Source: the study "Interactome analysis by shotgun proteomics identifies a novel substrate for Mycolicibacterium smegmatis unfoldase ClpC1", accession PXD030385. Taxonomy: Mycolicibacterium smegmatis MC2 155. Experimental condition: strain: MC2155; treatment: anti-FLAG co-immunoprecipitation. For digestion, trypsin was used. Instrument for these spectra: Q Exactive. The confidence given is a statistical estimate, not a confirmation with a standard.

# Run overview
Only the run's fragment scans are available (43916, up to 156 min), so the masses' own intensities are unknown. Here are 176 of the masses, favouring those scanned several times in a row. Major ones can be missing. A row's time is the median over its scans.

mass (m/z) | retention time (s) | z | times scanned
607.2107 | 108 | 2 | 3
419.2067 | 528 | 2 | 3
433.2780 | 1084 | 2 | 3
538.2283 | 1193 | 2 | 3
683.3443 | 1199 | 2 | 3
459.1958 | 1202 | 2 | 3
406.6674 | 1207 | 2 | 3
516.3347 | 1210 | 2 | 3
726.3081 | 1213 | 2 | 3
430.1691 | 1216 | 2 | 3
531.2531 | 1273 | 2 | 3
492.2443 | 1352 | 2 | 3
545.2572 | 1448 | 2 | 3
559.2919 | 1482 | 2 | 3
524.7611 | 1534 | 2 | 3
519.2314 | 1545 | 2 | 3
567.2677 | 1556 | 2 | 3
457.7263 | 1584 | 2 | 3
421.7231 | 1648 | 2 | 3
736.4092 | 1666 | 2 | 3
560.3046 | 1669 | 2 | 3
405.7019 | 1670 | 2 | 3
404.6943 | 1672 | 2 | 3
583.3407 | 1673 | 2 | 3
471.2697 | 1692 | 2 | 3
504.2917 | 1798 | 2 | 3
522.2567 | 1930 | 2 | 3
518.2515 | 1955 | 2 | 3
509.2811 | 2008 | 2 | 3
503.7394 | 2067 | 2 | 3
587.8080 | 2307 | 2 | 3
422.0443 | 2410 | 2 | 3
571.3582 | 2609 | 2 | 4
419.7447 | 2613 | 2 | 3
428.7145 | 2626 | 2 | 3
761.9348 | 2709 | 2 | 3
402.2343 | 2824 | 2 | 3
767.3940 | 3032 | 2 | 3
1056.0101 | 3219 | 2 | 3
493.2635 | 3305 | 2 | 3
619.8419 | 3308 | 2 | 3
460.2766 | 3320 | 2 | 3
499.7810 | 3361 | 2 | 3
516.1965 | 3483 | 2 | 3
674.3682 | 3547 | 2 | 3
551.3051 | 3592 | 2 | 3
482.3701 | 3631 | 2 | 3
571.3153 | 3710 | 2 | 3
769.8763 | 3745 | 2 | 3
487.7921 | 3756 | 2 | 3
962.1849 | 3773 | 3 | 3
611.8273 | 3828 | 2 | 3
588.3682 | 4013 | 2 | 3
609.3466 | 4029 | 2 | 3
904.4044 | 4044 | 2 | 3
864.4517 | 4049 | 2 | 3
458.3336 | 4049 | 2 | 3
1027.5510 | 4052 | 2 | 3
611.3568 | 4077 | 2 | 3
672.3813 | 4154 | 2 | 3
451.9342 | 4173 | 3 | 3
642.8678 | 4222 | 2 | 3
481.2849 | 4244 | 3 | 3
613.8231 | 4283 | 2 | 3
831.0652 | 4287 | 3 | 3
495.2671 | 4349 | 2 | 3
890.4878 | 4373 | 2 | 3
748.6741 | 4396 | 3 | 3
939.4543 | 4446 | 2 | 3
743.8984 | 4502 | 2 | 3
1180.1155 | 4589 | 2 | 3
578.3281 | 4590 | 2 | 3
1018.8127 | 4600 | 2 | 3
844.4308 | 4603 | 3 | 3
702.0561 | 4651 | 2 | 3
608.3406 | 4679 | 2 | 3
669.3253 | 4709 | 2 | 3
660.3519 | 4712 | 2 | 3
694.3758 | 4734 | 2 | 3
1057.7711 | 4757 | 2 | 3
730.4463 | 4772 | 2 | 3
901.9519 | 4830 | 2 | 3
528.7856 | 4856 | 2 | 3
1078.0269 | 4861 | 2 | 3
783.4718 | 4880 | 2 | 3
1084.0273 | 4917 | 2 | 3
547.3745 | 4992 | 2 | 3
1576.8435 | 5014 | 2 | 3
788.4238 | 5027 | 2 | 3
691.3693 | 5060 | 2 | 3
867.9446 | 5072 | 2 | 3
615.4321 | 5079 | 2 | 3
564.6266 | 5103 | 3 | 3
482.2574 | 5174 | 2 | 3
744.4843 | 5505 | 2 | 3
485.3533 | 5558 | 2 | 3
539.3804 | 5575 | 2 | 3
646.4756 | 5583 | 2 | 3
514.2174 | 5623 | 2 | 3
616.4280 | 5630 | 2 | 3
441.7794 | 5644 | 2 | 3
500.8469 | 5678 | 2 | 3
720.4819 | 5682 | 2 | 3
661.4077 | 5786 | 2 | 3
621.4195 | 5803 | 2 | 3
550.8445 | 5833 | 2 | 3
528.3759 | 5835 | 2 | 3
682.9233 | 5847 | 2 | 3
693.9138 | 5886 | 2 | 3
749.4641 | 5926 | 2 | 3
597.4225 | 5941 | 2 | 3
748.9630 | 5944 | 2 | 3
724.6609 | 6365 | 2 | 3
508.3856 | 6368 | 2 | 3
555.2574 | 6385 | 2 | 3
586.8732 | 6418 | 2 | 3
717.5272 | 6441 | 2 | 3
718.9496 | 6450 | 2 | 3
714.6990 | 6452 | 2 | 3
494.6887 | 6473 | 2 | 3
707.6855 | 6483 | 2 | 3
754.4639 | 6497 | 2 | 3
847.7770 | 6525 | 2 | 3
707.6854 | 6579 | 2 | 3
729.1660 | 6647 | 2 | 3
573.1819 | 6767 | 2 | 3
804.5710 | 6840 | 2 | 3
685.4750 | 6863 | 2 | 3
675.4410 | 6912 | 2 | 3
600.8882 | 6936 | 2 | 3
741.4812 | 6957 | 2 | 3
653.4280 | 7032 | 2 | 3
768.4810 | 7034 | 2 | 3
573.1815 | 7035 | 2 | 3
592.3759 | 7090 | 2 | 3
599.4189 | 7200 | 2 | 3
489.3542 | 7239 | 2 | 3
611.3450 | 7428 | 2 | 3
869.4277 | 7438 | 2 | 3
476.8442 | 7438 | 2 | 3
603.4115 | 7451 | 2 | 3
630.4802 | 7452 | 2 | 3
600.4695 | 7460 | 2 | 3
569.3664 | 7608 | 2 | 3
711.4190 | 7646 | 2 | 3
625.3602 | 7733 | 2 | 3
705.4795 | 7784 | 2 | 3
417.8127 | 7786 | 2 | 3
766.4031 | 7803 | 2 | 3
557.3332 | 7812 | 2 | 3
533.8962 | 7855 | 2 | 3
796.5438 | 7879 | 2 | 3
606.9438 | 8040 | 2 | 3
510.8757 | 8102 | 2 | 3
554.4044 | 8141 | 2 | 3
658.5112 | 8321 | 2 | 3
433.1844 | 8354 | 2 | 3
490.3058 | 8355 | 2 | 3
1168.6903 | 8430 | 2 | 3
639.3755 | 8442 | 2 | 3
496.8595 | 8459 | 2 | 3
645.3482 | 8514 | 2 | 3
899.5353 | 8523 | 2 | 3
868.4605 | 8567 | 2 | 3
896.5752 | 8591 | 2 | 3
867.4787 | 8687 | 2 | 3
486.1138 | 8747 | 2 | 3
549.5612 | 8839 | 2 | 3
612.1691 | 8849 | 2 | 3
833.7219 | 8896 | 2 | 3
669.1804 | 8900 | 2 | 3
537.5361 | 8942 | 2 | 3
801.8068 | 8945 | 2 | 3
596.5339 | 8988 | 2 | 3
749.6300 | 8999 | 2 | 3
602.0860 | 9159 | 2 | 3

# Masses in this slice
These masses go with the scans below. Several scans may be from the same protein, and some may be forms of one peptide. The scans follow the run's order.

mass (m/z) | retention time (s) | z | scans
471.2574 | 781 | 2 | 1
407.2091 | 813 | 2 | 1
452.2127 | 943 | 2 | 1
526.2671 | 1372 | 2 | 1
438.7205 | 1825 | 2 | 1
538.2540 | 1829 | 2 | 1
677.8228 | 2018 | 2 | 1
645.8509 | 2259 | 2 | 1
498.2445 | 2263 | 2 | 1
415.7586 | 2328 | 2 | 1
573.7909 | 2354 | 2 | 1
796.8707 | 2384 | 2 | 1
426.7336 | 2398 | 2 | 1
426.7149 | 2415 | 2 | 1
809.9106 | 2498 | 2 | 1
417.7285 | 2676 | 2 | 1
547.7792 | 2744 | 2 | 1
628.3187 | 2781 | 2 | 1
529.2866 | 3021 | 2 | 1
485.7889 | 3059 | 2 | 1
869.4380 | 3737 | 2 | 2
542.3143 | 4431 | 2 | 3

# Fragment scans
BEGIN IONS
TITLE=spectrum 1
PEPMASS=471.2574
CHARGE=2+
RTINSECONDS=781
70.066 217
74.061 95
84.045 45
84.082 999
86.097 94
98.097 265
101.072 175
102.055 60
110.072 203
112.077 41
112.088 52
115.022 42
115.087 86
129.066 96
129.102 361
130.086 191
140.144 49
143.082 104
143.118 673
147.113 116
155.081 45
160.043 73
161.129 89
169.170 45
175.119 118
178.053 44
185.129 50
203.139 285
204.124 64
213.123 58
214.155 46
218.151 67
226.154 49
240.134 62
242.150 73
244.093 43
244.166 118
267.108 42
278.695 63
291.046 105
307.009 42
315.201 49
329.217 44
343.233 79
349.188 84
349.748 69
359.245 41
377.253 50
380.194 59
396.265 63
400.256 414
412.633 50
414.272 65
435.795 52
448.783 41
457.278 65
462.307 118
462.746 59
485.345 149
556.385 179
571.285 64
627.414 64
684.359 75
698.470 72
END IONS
Proposed sequence: KEIHESAK
Assignment confidence: fairly high, 90%
Source protein: Biotin-dependent acyl-coenzyme A carboxylase alpha3 subunit (accA3, I7G6G9)
Labelled peaks:
* 84.045 = immonium E-H2O
* 84.082 = immonium K-NH3
* 86.097 = immonium L/I
* 102.055 = immonium E
* 110.072 = immonium H
* 129.102 = y1-H2O
* 130.086 = y1-NH3
* 147.113 = y1
* 218.151 = y2
* 240.134 = b2-H2O
* 343.233 = a3
* 462.746 = prec-NH3 2+
* 571.285 = y5
* 684.359 = y6

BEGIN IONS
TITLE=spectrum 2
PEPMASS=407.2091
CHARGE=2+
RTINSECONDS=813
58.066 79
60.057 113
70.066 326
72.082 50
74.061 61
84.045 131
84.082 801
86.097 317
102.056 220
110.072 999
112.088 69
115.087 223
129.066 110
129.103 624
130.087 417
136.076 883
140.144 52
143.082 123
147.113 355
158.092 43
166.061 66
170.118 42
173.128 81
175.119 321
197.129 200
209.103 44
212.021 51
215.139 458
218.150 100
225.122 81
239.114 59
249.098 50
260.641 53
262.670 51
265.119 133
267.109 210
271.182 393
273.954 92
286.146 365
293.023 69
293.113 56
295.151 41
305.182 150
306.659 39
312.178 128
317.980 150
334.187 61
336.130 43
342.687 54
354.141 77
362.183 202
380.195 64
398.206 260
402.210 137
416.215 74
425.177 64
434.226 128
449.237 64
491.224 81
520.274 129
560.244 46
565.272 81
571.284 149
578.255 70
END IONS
Relative to scan 1, this peptide measures about 128.10 Da lighter. Recurring here: that scan's y1, y2 and y5.
Proposed sequence: EIHESAK
Assignment confidence: high, 99%
Source protein: Biotin-dependent acyl-coenzyme A carboxylase alpha3 subunit (accA3, I7G6G9)
Labelled peaks:
* 84.045 = immonium E-H2O
* 84.082 = immonium K-NH3
* 86.097 = immonium L/I
* 102.056 = a1
* 110.072 = immonium H
* 129.103 = y1-H2O
* 130.087 = y1-NH3
* 147.113 = y1
* 209.103 = y4-NH3 2+
* 215.139 = a2
* 218.150 = y2
* 225.122 = b2-H2O
* 239.114 = internal HE-CO
* 249.098 = internal HE-H2O
* 267.109 = internal HE
* 286.146 = y5 2+
* 305.182 = y3
* 336.130 = internal HES-H2O
* 342.687 = y6 2+
* 354.141 = internal HES
* 362.183 = b3-H2O
* 380.195 = b3
* 398.206 = prec-H2O 2+
* 416.215 = y4-H2O
* 425.177 = internal HESA
* 434.226 = y4
* 491.224 = b4-H2O
* 571.284 = y5
* 578.255 = b5-H2O

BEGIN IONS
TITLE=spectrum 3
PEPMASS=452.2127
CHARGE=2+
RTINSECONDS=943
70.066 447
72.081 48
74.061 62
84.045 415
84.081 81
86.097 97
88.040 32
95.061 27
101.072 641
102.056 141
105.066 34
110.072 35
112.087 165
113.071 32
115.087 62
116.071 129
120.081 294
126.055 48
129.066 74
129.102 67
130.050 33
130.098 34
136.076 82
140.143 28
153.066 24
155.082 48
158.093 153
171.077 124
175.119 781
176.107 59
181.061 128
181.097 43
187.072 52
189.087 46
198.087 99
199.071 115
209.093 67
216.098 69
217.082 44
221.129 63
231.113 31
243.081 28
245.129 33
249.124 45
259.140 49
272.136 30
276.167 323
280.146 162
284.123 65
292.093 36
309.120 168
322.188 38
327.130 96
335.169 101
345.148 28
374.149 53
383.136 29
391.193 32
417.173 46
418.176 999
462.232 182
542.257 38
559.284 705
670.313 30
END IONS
Proposed sequence: ESQPGETR
Assignment confidence: high, 99%
Source protein: NAD(P) transhydrogenase subunit alpha (MSMEI_0106, I7FCH0)
Labelled peaks:
* 70.066 = immonium P
* 74.061 = immonium T
* 84.045 = immonium E-H2O
* 101.072 = immonium Q
* 102.056 = a1
* 112.087 = immonium R-NH3
* 155.082 = internal PG
* 158.093 = y1-NH3
* 175.119 = y1
* 187.072 = internal GE
* 189.087 = a2
* 198.087 = internal SQ-H2O
* 199.071 = b2-H2O
* 216.098 = internal SQ
* 217.082 = b2
* 259.140 = y2-NH3
* 276.167 = y2
* 280.146 = y5 2+
* 284.123 = internal PGE
* 327.130 = b3-H2O
* 335.169 = y6-H2O 2+
* 462.232 = y4
* 542.257 = y5-NH3
* 559.284 = y5
* 670.313 = y6-NH3

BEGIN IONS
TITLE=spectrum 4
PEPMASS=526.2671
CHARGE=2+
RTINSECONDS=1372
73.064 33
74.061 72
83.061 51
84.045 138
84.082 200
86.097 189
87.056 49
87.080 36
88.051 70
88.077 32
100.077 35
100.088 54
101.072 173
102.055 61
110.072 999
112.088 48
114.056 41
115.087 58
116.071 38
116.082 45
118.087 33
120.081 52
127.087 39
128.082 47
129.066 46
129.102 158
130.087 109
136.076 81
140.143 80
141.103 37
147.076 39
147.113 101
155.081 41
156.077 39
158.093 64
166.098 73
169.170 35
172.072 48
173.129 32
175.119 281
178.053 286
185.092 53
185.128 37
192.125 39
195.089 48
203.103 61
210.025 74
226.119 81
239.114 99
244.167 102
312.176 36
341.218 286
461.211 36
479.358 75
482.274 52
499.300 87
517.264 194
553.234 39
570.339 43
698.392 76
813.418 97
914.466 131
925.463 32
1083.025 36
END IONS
Proposed sequence: HTDQAPQVR
Assignment confidence: high, 99%
Source protein: ESX-1 secretion system protein EccCb1 (eccCb1, A0QNJ2)
Labelled peaks:
* 74.061 = immonium T
* 84.045 = immonium Q-NH3
* 101.072 = immonium Q
* 110.072 = immonium H
* 112.088 = immonium R-NH3
* 158.093 = y1-NH3
* 175.119 = y1
* 239.114 = b2
* 482.274 = y4-NH3
* 499.300 = y4
* 517.264 = prec-H2O 2+
* 553.234 = b5
* 570.339 = y5
* 698.392 = y6
* 813.418 = y7
* 914.466 = y8

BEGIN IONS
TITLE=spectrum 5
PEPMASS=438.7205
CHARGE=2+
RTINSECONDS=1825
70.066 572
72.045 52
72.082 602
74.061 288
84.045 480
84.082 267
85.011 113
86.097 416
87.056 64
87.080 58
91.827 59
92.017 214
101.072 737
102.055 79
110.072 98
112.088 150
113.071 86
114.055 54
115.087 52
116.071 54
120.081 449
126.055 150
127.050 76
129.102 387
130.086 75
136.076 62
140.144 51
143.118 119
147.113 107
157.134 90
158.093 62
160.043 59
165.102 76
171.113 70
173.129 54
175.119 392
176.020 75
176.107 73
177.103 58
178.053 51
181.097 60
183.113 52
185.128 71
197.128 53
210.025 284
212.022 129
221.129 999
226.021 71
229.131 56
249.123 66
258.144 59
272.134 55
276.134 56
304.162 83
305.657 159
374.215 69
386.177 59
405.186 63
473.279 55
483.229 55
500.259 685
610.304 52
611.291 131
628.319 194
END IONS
Proposed sequence: TFQPNNR
Assignment confidence: fairly high, 90%
Source protein: Large ribosomal subunit protein bL34 (rpmH, A0R7K0)
Labelled peaks:
* 70.066 = immonium P
* 74.061 = a1
* 84.045 = immonium Q-NH3
* 87.056 = immonium N
* 101.072 = immonium Q
* 112.088 = immonium R-NH3
* 120.081 = immonium F
* 158.093 = y1-NH3
* 175.119 = y1
* 221.129 = a2
* 249.123 = b2
* 272.134 = y2-NH3
* 386.177 = y3-NH3
* 483.229 = y4-NH3
* 500.259 = y4
* 611.291 = y5-NH3
* 628.319 = y5

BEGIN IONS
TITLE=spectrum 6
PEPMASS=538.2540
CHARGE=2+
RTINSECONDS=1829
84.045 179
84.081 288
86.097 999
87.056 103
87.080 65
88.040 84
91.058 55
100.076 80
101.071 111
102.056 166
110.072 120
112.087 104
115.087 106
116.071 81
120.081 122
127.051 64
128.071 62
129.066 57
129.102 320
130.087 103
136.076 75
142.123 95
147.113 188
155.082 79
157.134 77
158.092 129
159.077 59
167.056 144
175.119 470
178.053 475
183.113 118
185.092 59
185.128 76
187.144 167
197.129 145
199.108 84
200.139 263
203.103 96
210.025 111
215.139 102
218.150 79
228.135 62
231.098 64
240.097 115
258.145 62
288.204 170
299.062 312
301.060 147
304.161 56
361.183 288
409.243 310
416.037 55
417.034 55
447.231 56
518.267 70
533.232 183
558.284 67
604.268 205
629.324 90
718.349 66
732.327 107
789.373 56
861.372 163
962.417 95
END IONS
Proposed sequence: ITEQAGDGER
Assignment confidence: high, 99%
Source protein: Alanine and proline rich protein (MSMEG_0368, A0QPE3)
Labelled peaks:
* 84.045 = immonium E-H2O
* 86.097 = immonium L/I
* 88.040 = immonium D
* 101.071 = immonium Q
* 102.056 = immonium E
* 112.087 = immonium R-NH3
* 158.092 = y1-NH3
* 175.119 = y1
* 187.144 = a2
* 197.129 = b2-H2O
* 215.139 = b2
* 304.161 = y2
* 361.183 = y3
* 533.232 = y5
* 604.268 = y6
* 732.327 = y7
* 861.372 = y8
* 962.417 = y9

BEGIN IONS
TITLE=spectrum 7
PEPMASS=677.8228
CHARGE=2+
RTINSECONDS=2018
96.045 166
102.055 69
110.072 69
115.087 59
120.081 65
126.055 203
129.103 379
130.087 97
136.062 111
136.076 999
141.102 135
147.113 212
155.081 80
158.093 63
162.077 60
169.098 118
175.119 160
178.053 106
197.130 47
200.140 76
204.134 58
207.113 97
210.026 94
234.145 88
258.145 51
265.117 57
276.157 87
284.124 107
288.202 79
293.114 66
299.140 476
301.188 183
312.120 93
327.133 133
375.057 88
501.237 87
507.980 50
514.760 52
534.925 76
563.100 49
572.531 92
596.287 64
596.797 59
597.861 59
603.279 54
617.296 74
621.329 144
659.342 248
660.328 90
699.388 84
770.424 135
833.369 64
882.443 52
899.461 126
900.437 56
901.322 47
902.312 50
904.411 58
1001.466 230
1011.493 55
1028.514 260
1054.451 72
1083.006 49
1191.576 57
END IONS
Proposed sequence: YYEEANRQPGK
Assignment confidence: high, 99%
Source protein: Small ribosomal subunit protein uS4 (rpsD, A0QSL7)
Labelled peaks:
* 102.055 = immonium E
* 129.103 = y1-H2O
* 130.087 = y1-NH3
* 136.076 = immonium Y
* 147.113 = y1
* 155.081 = internal PG
* 204.134 = y2
* 265.117 = internal YE-CO
* 293.114 = internal YE
* 299.140 = a2
* 301.188 = y3
* 327.133 = b2
* 514.760 = y9 2+
* 596.287 = y10 2+
* 699.388 = y6
* 770.424 = y7
* 882.443 = y8-NH3
* 899.461 = y8
* 1011.493 = y9-NH3
* 1028.514 = y9
* 1054.451 = b8
* 1191.576 = y10

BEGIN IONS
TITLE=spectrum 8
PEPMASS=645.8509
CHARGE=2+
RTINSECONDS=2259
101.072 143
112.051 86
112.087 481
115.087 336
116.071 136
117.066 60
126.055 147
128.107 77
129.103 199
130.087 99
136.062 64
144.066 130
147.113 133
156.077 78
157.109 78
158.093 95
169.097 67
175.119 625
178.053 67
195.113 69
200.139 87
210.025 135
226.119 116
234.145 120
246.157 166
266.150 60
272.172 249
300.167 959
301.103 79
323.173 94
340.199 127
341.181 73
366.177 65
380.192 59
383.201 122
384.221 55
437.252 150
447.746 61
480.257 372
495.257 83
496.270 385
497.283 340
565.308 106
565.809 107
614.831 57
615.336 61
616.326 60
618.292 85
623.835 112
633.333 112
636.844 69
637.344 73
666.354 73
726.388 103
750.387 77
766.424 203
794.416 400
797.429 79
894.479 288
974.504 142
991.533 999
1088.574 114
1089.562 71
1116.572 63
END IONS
Proposed sequence: [Acetyl]-TRPPATQPPQR
Assignment confidence: high, 99%
Source protein: Peptidase, M48 family protein (MSMEG_3476, A0QXZ2)
Labelled peaks:
* 101.072 = immonium Q
* 112.087 = immonium R-NH3
* 116.071 = a1
* 144.066 = b1
* 157.109 = y1-H2O
* 158.093 = y1-NH3
* 169.097 = internal PA
* 175.119 = y1
* 195.113 = internal PP
* 226.119 = internal QP
* 266.150 = internal PPA
* 272.172 = a2
* 300.167 = b2
* 323.173 = internal QPP
* 380.192 = b3-NH3
* 383.201 = y3-NH3
* 447.746 = y8 2+
* 480.257 = y4-NH3
* 495.257 = internal PPATQ
* 496.270 = y9 2+
* 497.283 = y4
* 565.308 = b5
* 565.809 = y10-NH3 2+
* 636.844 = prec-H2O 2+
* 637.344 = prec-H2O 2+ isotope
* 666.354 = b6
* 726.388 = y6
* 766.424 = a7
* 794.416 = b7
* 797.429 = y7
* 894.479 = y8
* 974.504 = y9-NH3
* 991.533 = y9
* 1116.572 = b10

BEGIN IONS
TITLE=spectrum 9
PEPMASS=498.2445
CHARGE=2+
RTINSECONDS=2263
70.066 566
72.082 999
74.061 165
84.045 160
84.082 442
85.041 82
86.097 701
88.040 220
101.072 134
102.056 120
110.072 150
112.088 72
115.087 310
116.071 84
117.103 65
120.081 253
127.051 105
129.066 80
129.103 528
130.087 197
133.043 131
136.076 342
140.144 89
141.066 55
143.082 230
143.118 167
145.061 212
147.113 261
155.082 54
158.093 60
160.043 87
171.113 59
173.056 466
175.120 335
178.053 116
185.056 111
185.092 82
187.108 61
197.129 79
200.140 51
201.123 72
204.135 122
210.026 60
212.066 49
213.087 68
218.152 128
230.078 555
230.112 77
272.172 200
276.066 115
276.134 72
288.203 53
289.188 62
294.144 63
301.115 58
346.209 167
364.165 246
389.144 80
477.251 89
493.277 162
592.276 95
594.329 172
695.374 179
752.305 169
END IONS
Proposed sequence: DGGATTFGAAK
Assignment confidence: high, 99%
Source protein: Carbon starvation protein CstA (cstA, I7FIQ9)
Labelled peaks:
* 74.061 = immonium T
* 84.082 = immonium K-NH3
* 88.040 = a1
* 120.081 = immonium F
* 129.103 = y1-H2O
* 130.087 = y1-NH3
* 145.061 = a2
* 147.113 = y1
* 173.056 = b2
* 200.140 = y2-H2O
* 201.123 = y2-NH3
* 212.066 = b3-H2O
* 218.152 = y2
* 230.078 = b3
* 276.134 = internal FGA
* 289.188 = y3
* 301.115 = b4
* 346.209 = y4
* 493.277 = y5
* 594.329 = y6
* 695.374 = y7

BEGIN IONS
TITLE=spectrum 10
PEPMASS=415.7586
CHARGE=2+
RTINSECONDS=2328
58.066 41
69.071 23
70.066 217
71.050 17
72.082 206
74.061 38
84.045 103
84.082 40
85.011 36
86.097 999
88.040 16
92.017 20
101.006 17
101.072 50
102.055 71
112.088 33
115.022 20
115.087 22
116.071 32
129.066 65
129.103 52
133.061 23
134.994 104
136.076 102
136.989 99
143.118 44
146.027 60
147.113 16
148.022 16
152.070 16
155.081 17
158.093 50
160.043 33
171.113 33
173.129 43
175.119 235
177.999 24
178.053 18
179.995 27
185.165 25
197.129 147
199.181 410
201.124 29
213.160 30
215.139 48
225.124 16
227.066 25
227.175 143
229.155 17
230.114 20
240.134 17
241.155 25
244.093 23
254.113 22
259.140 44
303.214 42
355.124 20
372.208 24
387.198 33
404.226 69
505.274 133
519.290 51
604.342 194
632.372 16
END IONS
Proposed sequence: LIVTGATR
Assignment confidence: high, 98%
Source protein: Biotin-dependent acyl-coenzyme A carboxylase alpha3 subunit (accA3, I7G6G9)
Labelled peaks:
* 72.082 = immonium V
* 74.061 = immonium T
* 86.097 = immonium L/I
* 101.072 = internal GA-CO
* 112.088 = immonium R-NH3
* 129.066 = internal GA
* 158.093 = y1-NH3
* 173.129 = internal VT-CO
* 175.119 = y1
* 185.165 = internal IV-CO
* 199.181 = a2
* 201.124 = internal VT
* 213.160 = internal IV
* 227.175 = b2
* 230.114 = internal TGA
* 259.140 = y2-NH3
* 387.198 = y4-NH3
* 404.226 = y4
* 505.274 = y5
* 604.342 = y6

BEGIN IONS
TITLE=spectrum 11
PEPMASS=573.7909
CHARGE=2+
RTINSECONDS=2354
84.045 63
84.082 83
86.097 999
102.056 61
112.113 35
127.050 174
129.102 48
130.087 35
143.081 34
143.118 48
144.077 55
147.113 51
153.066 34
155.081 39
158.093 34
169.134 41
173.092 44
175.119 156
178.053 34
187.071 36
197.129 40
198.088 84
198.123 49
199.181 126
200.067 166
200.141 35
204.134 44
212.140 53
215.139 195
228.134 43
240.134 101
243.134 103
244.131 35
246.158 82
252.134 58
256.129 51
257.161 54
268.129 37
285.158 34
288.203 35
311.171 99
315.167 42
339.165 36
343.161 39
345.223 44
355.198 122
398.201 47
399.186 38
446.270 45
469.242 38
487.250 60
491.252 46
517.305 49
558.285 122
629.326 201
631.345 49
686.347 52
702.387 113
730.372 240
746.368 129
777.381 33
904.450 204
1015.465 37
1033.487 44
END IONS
Proposed sequence: IESDANATGLR
Assignment confidence: high, 99%
Source protein: histidine kinase (MSMEI_4841, I7FIU6)
Labelled peaks:
* 84.045 = immonium E-H2O
* 86.097 = immonium L/I
* 102.056 = immonium E
* 158.093 = y1-NH3
* 175.119 = y1
* 215.139 = a2
* 243.134 = b2
* 288.203 = y2
* 345.223 = y3
* 446.270 = y4
* 517.305 = y5
* 631.345 = y6
* 702.387 = y7
* 904.450 = y9
* 1015.465 = y10-H2O
* 1033.487 = y10

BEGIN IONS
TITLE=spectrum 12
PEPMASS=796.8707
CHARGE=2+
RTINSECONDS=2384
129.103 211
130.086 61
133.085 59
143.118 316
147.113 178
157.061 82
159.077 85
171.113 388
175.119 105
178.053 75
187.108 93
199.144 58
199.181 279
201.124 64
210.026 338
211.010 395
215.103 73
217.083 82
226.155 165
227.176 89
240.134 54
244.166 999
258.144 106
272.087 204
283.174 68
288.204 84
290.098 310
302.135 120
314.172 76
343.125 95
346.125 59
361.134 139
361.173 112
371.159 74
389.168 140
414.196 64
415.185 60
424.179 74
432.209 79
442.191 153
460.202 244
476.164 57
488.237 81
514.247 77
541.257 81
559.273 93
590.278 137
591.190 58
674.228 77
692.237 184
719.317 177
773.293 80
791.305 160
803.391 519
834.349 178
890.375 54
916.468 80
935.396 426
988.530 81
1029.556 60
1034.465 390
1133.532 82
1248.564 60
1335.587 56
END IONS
Proposed sequence: VASSDVVTDEGSSDPK
Assignment confidence: high, 99%
Source protein: Serine-threonine protein kinase (MSMEG_2410, A0QV12)
Labelled peaks:
* 129.103 = y1-H2O
* 130.086 = y1-NH3
* 143.118 = a2
* 147.113 = y1
* 159.077 = internal AS
* 171.113 = b2
* 187.108 = internal DV-CO
* 199.144 = internal VV
* 201.124 = internal VT
* 215.103 = internal DV
* 217.083 = internal TD
* 226.155 = y2-H2O
* 240.134 = b3-H2O
* 244.166 = y2
* 258.144 = b3
* 272.087 = internal SSD-H2O
* 290.098 = internal SSD
* 302.135 = internal SDV
* 314.172 = internal DVV
* 346.125 = internal TDE
* 361.134 = internal ASSD
* 389.168 = internal SSDV
* 432.209 = a5
* 442.191 = b5-H2O
* 460.202 = b5
* 541.257 = b6-H2O
* 559.273 = b6
* 590.278 = y6
* 719.317 = y7
* 834.349 = y8
* 935.396 = y9
* 1034.465 = y10
* 1133.532 = y11
* 1248.564 = y12
* 1335.587 = y13

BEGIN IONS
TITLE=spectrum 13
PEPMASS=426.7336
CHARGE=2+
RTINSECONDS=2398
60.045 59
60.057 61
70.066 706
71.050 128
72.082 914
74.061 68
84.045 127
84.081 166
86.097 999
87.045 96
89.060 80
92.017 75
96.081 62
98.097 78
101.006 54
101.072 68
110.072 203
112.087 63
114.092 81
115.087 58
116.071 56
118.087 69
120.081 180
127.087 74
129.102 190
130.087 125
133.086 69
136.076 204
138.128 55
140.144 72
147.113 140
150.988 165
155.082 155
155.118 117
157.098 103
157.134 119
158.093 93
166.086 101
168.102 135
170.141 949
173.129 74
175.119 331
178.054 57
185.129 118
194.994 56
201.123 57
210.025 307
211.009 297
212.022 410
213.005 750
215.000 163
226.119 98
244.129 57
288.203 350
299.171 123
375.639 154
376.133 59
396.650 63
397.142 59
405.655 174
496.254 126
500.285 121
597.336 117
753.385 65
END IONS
Proposed sequence: VGSIASYR
Assignment confidence: fairly high, 95%
Source protein: ESX-1 secretion system protein EccCb1 (eccCb1, A0QNJ2)
Labelled peaks:
* 60.045 = immonium S
* 72.082 = immonium V
* 86.097 = immonium L/I
* 112.087 = immonium R-NH3
* 129.102 = a2
* 136.076 = immonium Y
* 157.098 = b2
* 158.093 = y1-NH3
* 175.119 = y1
* 226.119 = b3-H2O
* 244.129 = b3
* 496.254 = y4
* 753.385 = y7

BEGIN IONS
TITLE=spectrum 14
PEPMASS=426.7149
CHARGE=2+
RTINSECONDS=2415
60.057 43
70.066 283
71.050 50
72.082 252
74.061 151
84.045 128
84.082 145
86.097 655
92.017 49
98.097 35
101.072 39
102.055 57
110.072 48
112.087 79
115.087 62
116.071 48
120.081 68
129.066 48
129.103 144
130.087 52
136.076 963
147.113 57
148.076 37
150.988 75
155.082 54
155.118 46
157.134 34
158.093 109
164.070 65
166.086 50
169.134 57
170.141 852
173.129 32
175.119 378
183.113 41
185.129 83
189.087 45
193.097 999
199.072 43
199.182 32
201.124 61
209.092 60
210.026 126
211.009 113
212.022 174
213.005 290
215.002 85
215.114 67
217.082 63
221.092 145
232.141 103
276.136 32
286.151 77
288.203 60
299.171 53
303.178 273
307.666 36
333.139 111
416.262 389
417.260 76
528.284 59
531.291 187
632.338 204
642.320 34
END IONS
Proposed sequence: GYTDLAGR
Assignment confidence: medium, 65%
Next best: GYTDIAGR (very low, 30%)
Mass alone cannot separate the I and L versions.
Source protein: NAD(P) transhydrogenase subunit alpha (MSMEI_0106, I7FCH0)
Labelled peaks (first sequence):
* 74.061 = immonium T
* 86.097 = immonium L/I
* 101.072 = internal AG-CO
* 112.087 = immonium R-NH3
* 129.066 = internal AG
* 136.076 = immonium Y
* 157.134 = internal LA-CO
* 158.093 = y1-NH3
* 175.119 = y1
* 185.129 = internal LA
* 189.087 = internal TD-CO
* 193.097 = a2
* 199.072 = internal TD-H2O
* 215.114 = y2-NH3
* 217.082 = internal TD
* 221.092 = b2
* 232.141 = y2
* 286.151 = y3-NH3
* 303.178 = y3
* 307.666 = y6-H2O 2+
* 416.262 = y4
* 531.291 = y5
* 632.338 = y6

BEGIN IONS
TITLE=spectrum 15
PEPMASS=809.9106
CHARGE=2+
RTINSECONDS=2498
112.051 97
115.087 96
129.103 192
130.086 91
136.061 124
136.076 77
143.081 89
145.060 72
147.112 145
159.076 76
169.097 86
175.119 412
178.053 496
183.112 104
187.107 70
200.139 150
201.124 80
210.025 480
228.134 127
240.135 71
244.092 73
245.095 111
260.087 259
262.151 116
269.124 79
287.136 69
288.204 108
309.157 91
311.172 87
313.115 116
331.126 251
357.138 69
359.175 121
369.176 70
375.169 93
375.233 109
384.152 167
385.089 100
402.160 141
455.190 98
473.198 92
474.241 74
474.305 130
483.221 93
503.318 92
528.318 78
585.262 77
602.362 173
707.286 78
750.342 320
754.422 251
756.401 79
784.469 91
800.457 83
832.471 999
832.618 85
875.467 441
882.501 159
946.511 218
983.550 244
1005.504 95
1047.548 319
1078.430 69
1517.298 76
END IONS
Proposed sequence: AASGDAVTAPM[Oxidation]QGTVVK
Assignment confidence: high, 98%
Source protein: Biotin-dependent acyl-coenzyme A carboxylase alpha3 subunit (accA3, I7G6G9)
Labelled peaks:
* 115.087 = a2
* 129.103 = y1-H2O
* 130.086 = y1-NH3
* 143.081 = b2
* 147.112 = y1
* 244.092 = internal GDA
* 260.087 = internal SGD
* 269.124 = b4-H2O
* 287.136 = b4
* 331.126 = internal ASGD
* 384.152 = b5-H2O
* 402.160 = b5
* 455.190 = b6-H2O
* 473.198 = b6
* 503.318 = y5
* 875.467 = y8
* 882.501 = y9-CH4SO
* 983.550 = y10-CH4SO
* 1047.548 = y10

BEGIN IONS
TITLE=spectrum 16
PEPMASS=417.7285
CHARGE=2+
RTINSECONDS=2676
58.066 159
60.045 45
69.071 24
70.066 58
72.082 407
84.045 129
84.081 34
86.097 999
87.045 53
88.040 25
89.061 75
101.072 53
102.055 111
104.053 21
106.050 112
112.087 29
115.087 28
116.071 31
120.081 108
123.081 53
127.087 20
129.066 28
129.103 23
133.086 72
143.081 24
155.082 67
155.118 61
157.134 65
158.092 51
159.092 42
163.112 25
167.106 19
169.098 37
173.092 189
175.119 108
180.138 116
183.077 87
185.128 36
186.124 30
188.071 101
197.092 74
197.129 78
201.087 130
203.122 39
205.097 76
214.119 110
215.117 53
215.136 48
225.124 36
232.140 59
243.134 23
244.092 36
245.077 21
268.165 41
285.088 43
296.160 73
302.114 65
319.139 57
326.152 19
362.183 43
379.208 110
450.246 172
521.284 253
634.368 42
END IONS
Proposed sequence: EAIAAFGR
Assignment confidence: high, 99%
Source protein: Biotin-dependent acyl-coenzyme A carboxylase alpha3 subunit (accA3, I7G6G9)
Labelled peaks:
* 84.045 = immonium E-H2O
* 86.097 = immonium L/I
* 102.055 = a1
* 112.087 = immonium R-NH3
* 115.087 = internal AA-CO
* 120.081 = immonium F
* 143.081 = internal AA
* 157.134 = internal AI-CO
* 158.092 = y1-NH3
* 173.092 = a2
* 175.119 = y1
* 183.077 = b2-H2O
* 185.128 = internal AI
* 201.087 = b2
* 205.097 = internal FG
* 215.117 = y2-NH3
* 232.140 = y2
* 296.160 = b3-H2O
* 362.183 = y3-NH3
* 379.208 = y3
* 450.246 = y4
* 521.284 = y5
* 634.368 = y6

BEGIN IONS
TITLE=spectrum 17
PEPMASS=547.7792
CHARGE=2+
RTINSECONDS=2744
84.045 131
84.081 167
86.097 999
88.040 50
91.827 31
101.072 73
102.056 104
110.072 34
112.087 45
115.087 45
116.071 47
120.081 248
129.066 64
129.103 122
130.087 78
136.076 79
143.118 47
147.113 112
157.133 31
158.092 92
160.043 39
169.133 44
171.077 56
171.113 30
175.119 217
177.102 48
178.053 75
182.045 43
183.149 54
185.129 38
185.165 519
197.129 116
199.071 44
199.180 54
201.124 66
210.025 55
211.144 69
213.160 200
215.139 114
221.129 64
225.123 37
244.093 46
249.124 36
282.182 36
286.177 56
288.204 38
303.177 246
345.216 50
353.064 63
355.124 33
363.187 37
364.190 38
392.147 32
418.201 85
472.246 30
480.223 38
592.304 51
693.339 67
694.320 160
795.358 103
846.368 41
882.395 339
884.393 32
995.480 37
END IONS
Proposed sequence: VLSTFEDAGR
Assignment confidence: high, 99%
Source protein: Lhr helicase/ probable uracil glycosylase (lhr, A0QT91)
Labelled peaks:
* 84.045 = immonium E-H2O
* 86.097 = immonium L/I
* 88.040 = immonium D
* 101.072 = internal AG-CO
* 102.056 = immonium E
* 112.087 = immonium R-NH3
* 120.081 = immonium F
* 129.066 = internal AG
* 158.092 = y1-NH3
* 175.119 = y1
* 185.165 = a2
* 201.124 = internal LS
* 213.160 = b2
* 221.129 = internal TF-CO
* 244.093 = internal DAG
* 249.124 = internal TF
* 282.182 = b3-H2O
* 303.177 = y3
* 392.147 = internal FED
* 418.201 = y4
* 694.320 = y6
* 795.358 = y7
* 882.395 = y8
* 995.480 = y9

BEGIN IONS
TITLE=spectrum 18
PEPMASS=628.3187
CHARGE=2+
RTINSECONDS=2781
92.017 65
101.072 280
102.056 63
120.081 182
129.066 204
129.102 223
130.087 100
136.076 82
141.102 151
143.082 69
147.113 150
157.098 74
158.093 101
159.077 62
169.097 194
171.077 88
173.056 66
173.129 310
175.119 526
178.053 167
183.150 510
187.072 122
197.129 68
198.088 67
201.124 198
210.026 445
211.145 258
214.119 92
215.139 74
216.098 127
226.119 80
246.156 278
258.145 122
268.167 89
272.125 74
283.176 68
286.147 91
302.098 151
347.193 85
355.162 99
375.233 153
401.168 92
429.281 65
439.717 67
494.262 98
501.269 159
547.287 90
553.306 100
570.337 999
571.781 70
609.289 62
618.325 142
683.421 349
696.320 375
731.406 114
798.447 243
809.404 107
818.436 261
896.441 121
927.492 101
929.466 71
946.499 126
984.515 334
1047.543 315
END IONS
Proposed sequence: GDVGEDIPAVQR
Assignment confidence: high, 99%
Source protein: 1-deoxy-D-xylulose-5-phosphate synthase (dxs, A0QW19)
Labelled peaks:
* 101.072 = immonium Q
* 102.056 = immonium E
* 158.093 = y1-NH3
* 173.056 = b2
* 175.119 = y1
* 268.167 = internal PAV
* 272.125 = b3
* 302.098 = internal GED
* 401.168 = internal DVGE
* 553.306 = y5-NH3
* 570.337 = y5
* 683.421 = y6
* 798.447 = y7
* 927.492 = y8
* 984.515 = y9

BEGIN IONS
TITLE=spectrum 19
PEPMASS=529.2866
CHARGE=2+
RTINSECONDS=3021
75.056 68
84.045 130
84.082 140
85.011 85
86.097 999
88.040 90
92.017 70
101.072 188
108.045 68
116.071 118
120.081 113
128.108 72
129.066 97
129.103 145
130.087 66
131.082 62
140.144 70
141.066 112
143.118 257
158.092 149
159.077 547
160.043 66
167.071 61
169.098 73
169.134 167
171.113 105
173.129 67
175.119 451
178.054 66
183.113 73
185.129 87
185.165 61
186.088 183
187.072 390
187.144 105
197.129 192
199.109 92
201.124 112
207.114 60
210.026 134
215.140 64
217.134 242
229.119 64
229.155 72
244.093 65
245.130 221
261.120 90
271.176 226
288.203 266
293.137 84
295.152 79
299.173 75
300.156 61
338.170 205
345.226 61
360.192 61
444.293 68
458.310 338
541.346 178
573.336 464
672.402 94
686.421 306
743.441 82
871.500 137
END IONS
Proposed sequence: DAGQLDAVIR
Assignment confidence: high, 99%
Source protein: Carbon starvation protein CstA (cstA, I7FIQ9)
Labelled peaks:
* 84.045 = immonium Q-NH3
* 86.097 = immonium L/I
* 88.040 = a1
* 101.072 = immonium Q
* 129.066 = internal AG
* 143.118 = internal AV-CO
* 158.092 = y1-NH3
* 159.077 = a2
* 171.113 = internal AV
* 175.119 = y1
* 186.088 = internal GQ
* 187.072 = b2
* 201.124 = internal LD-CO
* 229.119 = internal LD
* 244.093 = b3
* 271.176 = y2-NH3
* 288.203 = y2
* 299.173 = internal GQL
* 300.156 = internal LDA
* 458.310 = y4
* 573.336 = y5
* 686.421 = y6
* 871.500 = y8

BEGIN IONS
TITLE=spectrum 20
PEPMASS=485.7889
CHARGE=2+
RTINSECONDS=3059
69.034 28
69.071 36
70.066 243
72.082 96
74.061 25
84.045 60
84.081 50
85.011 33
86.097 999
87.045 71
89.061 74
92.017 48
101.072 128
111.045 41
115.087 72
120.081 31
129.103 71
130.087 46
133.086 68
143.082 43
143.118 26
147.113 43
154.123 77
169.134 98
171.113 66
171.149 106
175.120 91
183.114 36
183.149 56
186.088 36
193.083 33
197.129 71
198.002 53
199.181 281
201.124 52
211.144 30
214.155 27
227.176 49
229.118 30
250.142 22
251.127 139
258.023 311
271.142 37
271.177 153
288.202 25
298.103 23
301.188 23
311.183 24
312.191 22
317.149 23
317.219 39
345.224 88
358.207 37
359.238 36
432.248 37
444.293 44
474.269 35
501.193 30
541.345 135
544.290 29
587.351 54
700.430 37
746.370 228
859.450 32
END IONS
Proposed sequence: AAQLLDIAR
Assignment confidence: high, 98%
Source protein: Lhr helicase/ probable uracil glycosylase (lhr, A0QT91)
Labelled peaks:
* 84.045 = immonium Q-NH3
* 86.097 = immonium L/I
* 101.072 = immonium Q
* 115.087 = a2
* 143.082 = b2
* 175.120 = y1
* 271.142 = b3
* 359.238 = y3
* 474.269 = y4
* 587.351 = y5
* 700.430 = y6
Looks chimeric with: IIGQEDAVK/2 at m/z 486.77, with y1 147.113, b2 227.176, y3 317.219, y4 432.248, y7 746.370, y8 859.450

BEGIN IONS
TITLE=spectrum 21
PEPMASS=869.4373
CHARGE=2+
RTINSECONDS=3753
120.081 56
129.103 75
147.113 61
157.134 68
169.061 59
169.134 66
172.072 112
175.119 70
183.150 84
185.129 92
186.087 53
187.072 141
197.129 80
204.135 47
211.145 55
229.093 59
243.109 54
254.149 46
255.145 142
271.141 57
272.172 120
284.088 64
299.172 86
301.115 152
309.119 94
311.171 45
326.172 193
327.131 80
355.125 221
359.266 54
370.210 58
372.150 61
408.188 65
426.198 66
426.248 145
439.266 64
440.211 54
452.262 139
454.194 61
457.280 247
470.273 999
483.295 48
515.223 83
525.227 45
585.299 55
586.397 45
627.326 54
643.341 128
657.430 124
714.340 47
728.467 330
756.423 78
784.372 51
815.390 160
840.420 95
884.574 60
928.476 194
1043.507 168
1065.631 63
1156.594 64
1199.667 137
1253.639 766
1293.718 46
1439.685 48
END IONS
Proposed sequence: IANGEPLDITEDPTPR
Assignment confidence: high, 99%
Source protein: Biotin-dependent acyl-coenzyme A carboxylase alpha3 subunit (accA3, I7G6G9)
Labelled peaks:
* 157.134 = a2
* 169.061 = internal GE-H2O
* 172.072 = internal NG
* 175.119 = y1
* 183.150 = internal PL-CO
* 185.129 = b2
* 186.087 = internal AN
* 187.072 = internal GE
* 211.145 = internal PL
* 243.109 = internal ANG
* 255.145 = y2-NH3
* 272.172 = y2
* 299.172 = b3
* 301.115 = internal NGE
* 326.172 = internal PLD
* 372.150 = internal ANGE
* 452.262 = y4-H2O
* 470.273 = y4
* 585.299 = y5
* 627.326 = y11 2+
* 714.340 = y6
* 815.390 = y7
* 928.476 = y8
* 1043.507 = y9
* 1156.594 = y10
* 1253.639 = y11

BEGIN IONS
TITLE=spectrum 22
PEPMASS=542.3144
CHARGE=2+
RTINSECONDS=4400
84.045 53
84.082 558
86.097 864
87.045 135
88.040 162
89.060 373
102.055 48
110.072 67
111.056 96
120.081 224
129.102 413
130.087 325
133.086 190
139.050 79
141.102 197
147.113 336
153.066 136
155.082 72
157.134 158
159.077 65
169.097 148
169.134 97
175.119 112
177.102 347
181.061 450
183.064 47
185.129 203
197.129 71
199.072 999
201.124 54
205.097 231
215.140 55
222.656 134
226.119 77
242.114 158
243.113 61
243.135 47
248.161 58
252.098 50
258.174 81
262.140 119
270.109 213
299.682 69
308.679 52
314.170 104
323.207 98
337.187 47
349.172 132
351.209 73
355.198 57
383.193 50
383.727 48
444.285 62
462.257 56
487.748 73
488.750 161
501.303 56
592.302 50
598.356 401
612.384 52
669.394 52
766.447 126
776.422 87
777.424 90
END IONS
Proposed sequence: GFLPAPGPVTK
Assignment confidence: high, 99%
Source protein: Biotin-dependent acyl-coenzyme A carboxylase alpha3 subunit (accA3, I7G6G9)
Labelled peaks:
* 84.082 = immonium K-NH3
* 86.097 = immonium L/I
* 120.081 = immonium F
* 129.102 = y1-H2O
* 130.087 = y1-NH3
* 147.113 = y1
* 177.102 = a2
* 205.097 = b2
* 226.119 = internal APG
* 248.161 = y2
* 299.682 = y6 2+
* 355.198 = internal GPVT
* 383.727 = y8 2+
* 444.285 = y4
* 501.303 = y5
* 598.356 = y6
* 669.394 = y7
* 766.447 = y8

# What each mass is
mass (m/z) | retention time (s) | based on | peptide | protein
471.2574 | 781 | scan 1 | KEIHESAK | accA3
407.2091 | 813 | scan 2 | EIHESAK | accA3
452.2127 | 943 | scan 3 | ESQPGETR | NAD(P) transhydrogenase subunit alpha (I7FCH0)
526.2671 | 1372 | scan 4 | HTDQAPQVR | eccCb1
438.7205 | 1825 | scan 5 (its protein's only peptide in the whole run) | TFQPNNR | rpmH (rests on one peptide)
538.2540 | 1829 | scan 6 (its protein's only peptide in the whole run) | ITEQAGDGER | Alanine and proline rich protein (A0QPE3) (rests on one peptide)
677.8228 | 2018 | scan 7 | YYEEANRQPGK | rpsD
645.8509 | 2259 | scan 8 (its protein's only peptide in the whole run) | [Acetyl]-TRPPATQPPQR | Peptidase, M48 family protein (A0QXZ2) (rests on one peptide)
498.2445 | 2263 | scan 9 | DGGATTFGAAK | cstA
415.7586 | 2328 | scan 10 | LIVTGATR | accA3
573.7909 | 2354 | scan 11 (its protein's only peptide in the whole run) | IESDANATGLR | histidine kinase (I7FIU6) (rests on one peptide)
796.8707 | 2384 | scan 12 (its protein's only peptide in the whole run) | VASSDVVTDEGSSDPK | Serine-threonine protein kinase (A0QV12) (rests on one peptide)
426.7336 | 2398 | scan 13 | VGSIASYR | eccCb1
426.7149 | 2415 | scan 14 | GYTDLAGR (I or L uncertain) | NAD(P) transhydrogenase subunit alpha (I7FCH0)
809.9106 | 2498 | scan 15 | AASGDAVTAPM[Oxidation]QGTVVK | accA3
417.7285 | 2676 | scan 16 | EAIAAFGR | accA3
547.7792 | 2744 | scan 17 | VLSTFEDAGR | lhr
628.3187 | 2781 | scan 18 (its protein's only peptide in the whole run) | GDVGEDIPAVQR | dxs (rests on one peptide)
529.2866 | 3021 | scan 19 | DAGQLDAVIR | cstA
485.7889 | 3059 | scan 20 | AAQLLDIAR | lhr
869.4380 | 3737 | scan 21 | IANGEPLDITEDPTPR | accA3
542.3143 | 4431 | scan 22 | GFLPAPGPVTK | accA3

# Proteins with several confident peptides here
- Scans 1, 2, 10, 15, 16, 21 and 22: 7 peptides of Biotin-dependent acyl-coenzyme A carboxylase alpha3 subunit (accA3, I7G6G9). These scans cover residues 194-201, 260-267, 322-337, 353-363, 395-402 and 526-542 of its 598 residues.
- Scans 3 and 14: 2 peptides of NAD(P) transhydrogenase subunit alpha (MSMEI_0106, I7FCH0). These scans cover residues 8-15 and 313-320 of its 513 residues.
- Scans 4 and 13: 2 peptides of ESX-1 secretion system protein EccCb1 (eccCb1, A0QNJ2). These scans cover residues 167-174 and 315-323 of its 593 residues.
- Scans 9 and 19: 2 peptides of Carbon starvation protein CstA (cstA, I7FIQ9). These scans cover residues 661-681 of its 768 residues.
- Scans 17 and 20: 2 peptides of Lhr helicase/ probable uracil glycosylase (lhr, A0QT91). These scans cover residues 787-795 and 1335-1344 of its 1507 residues.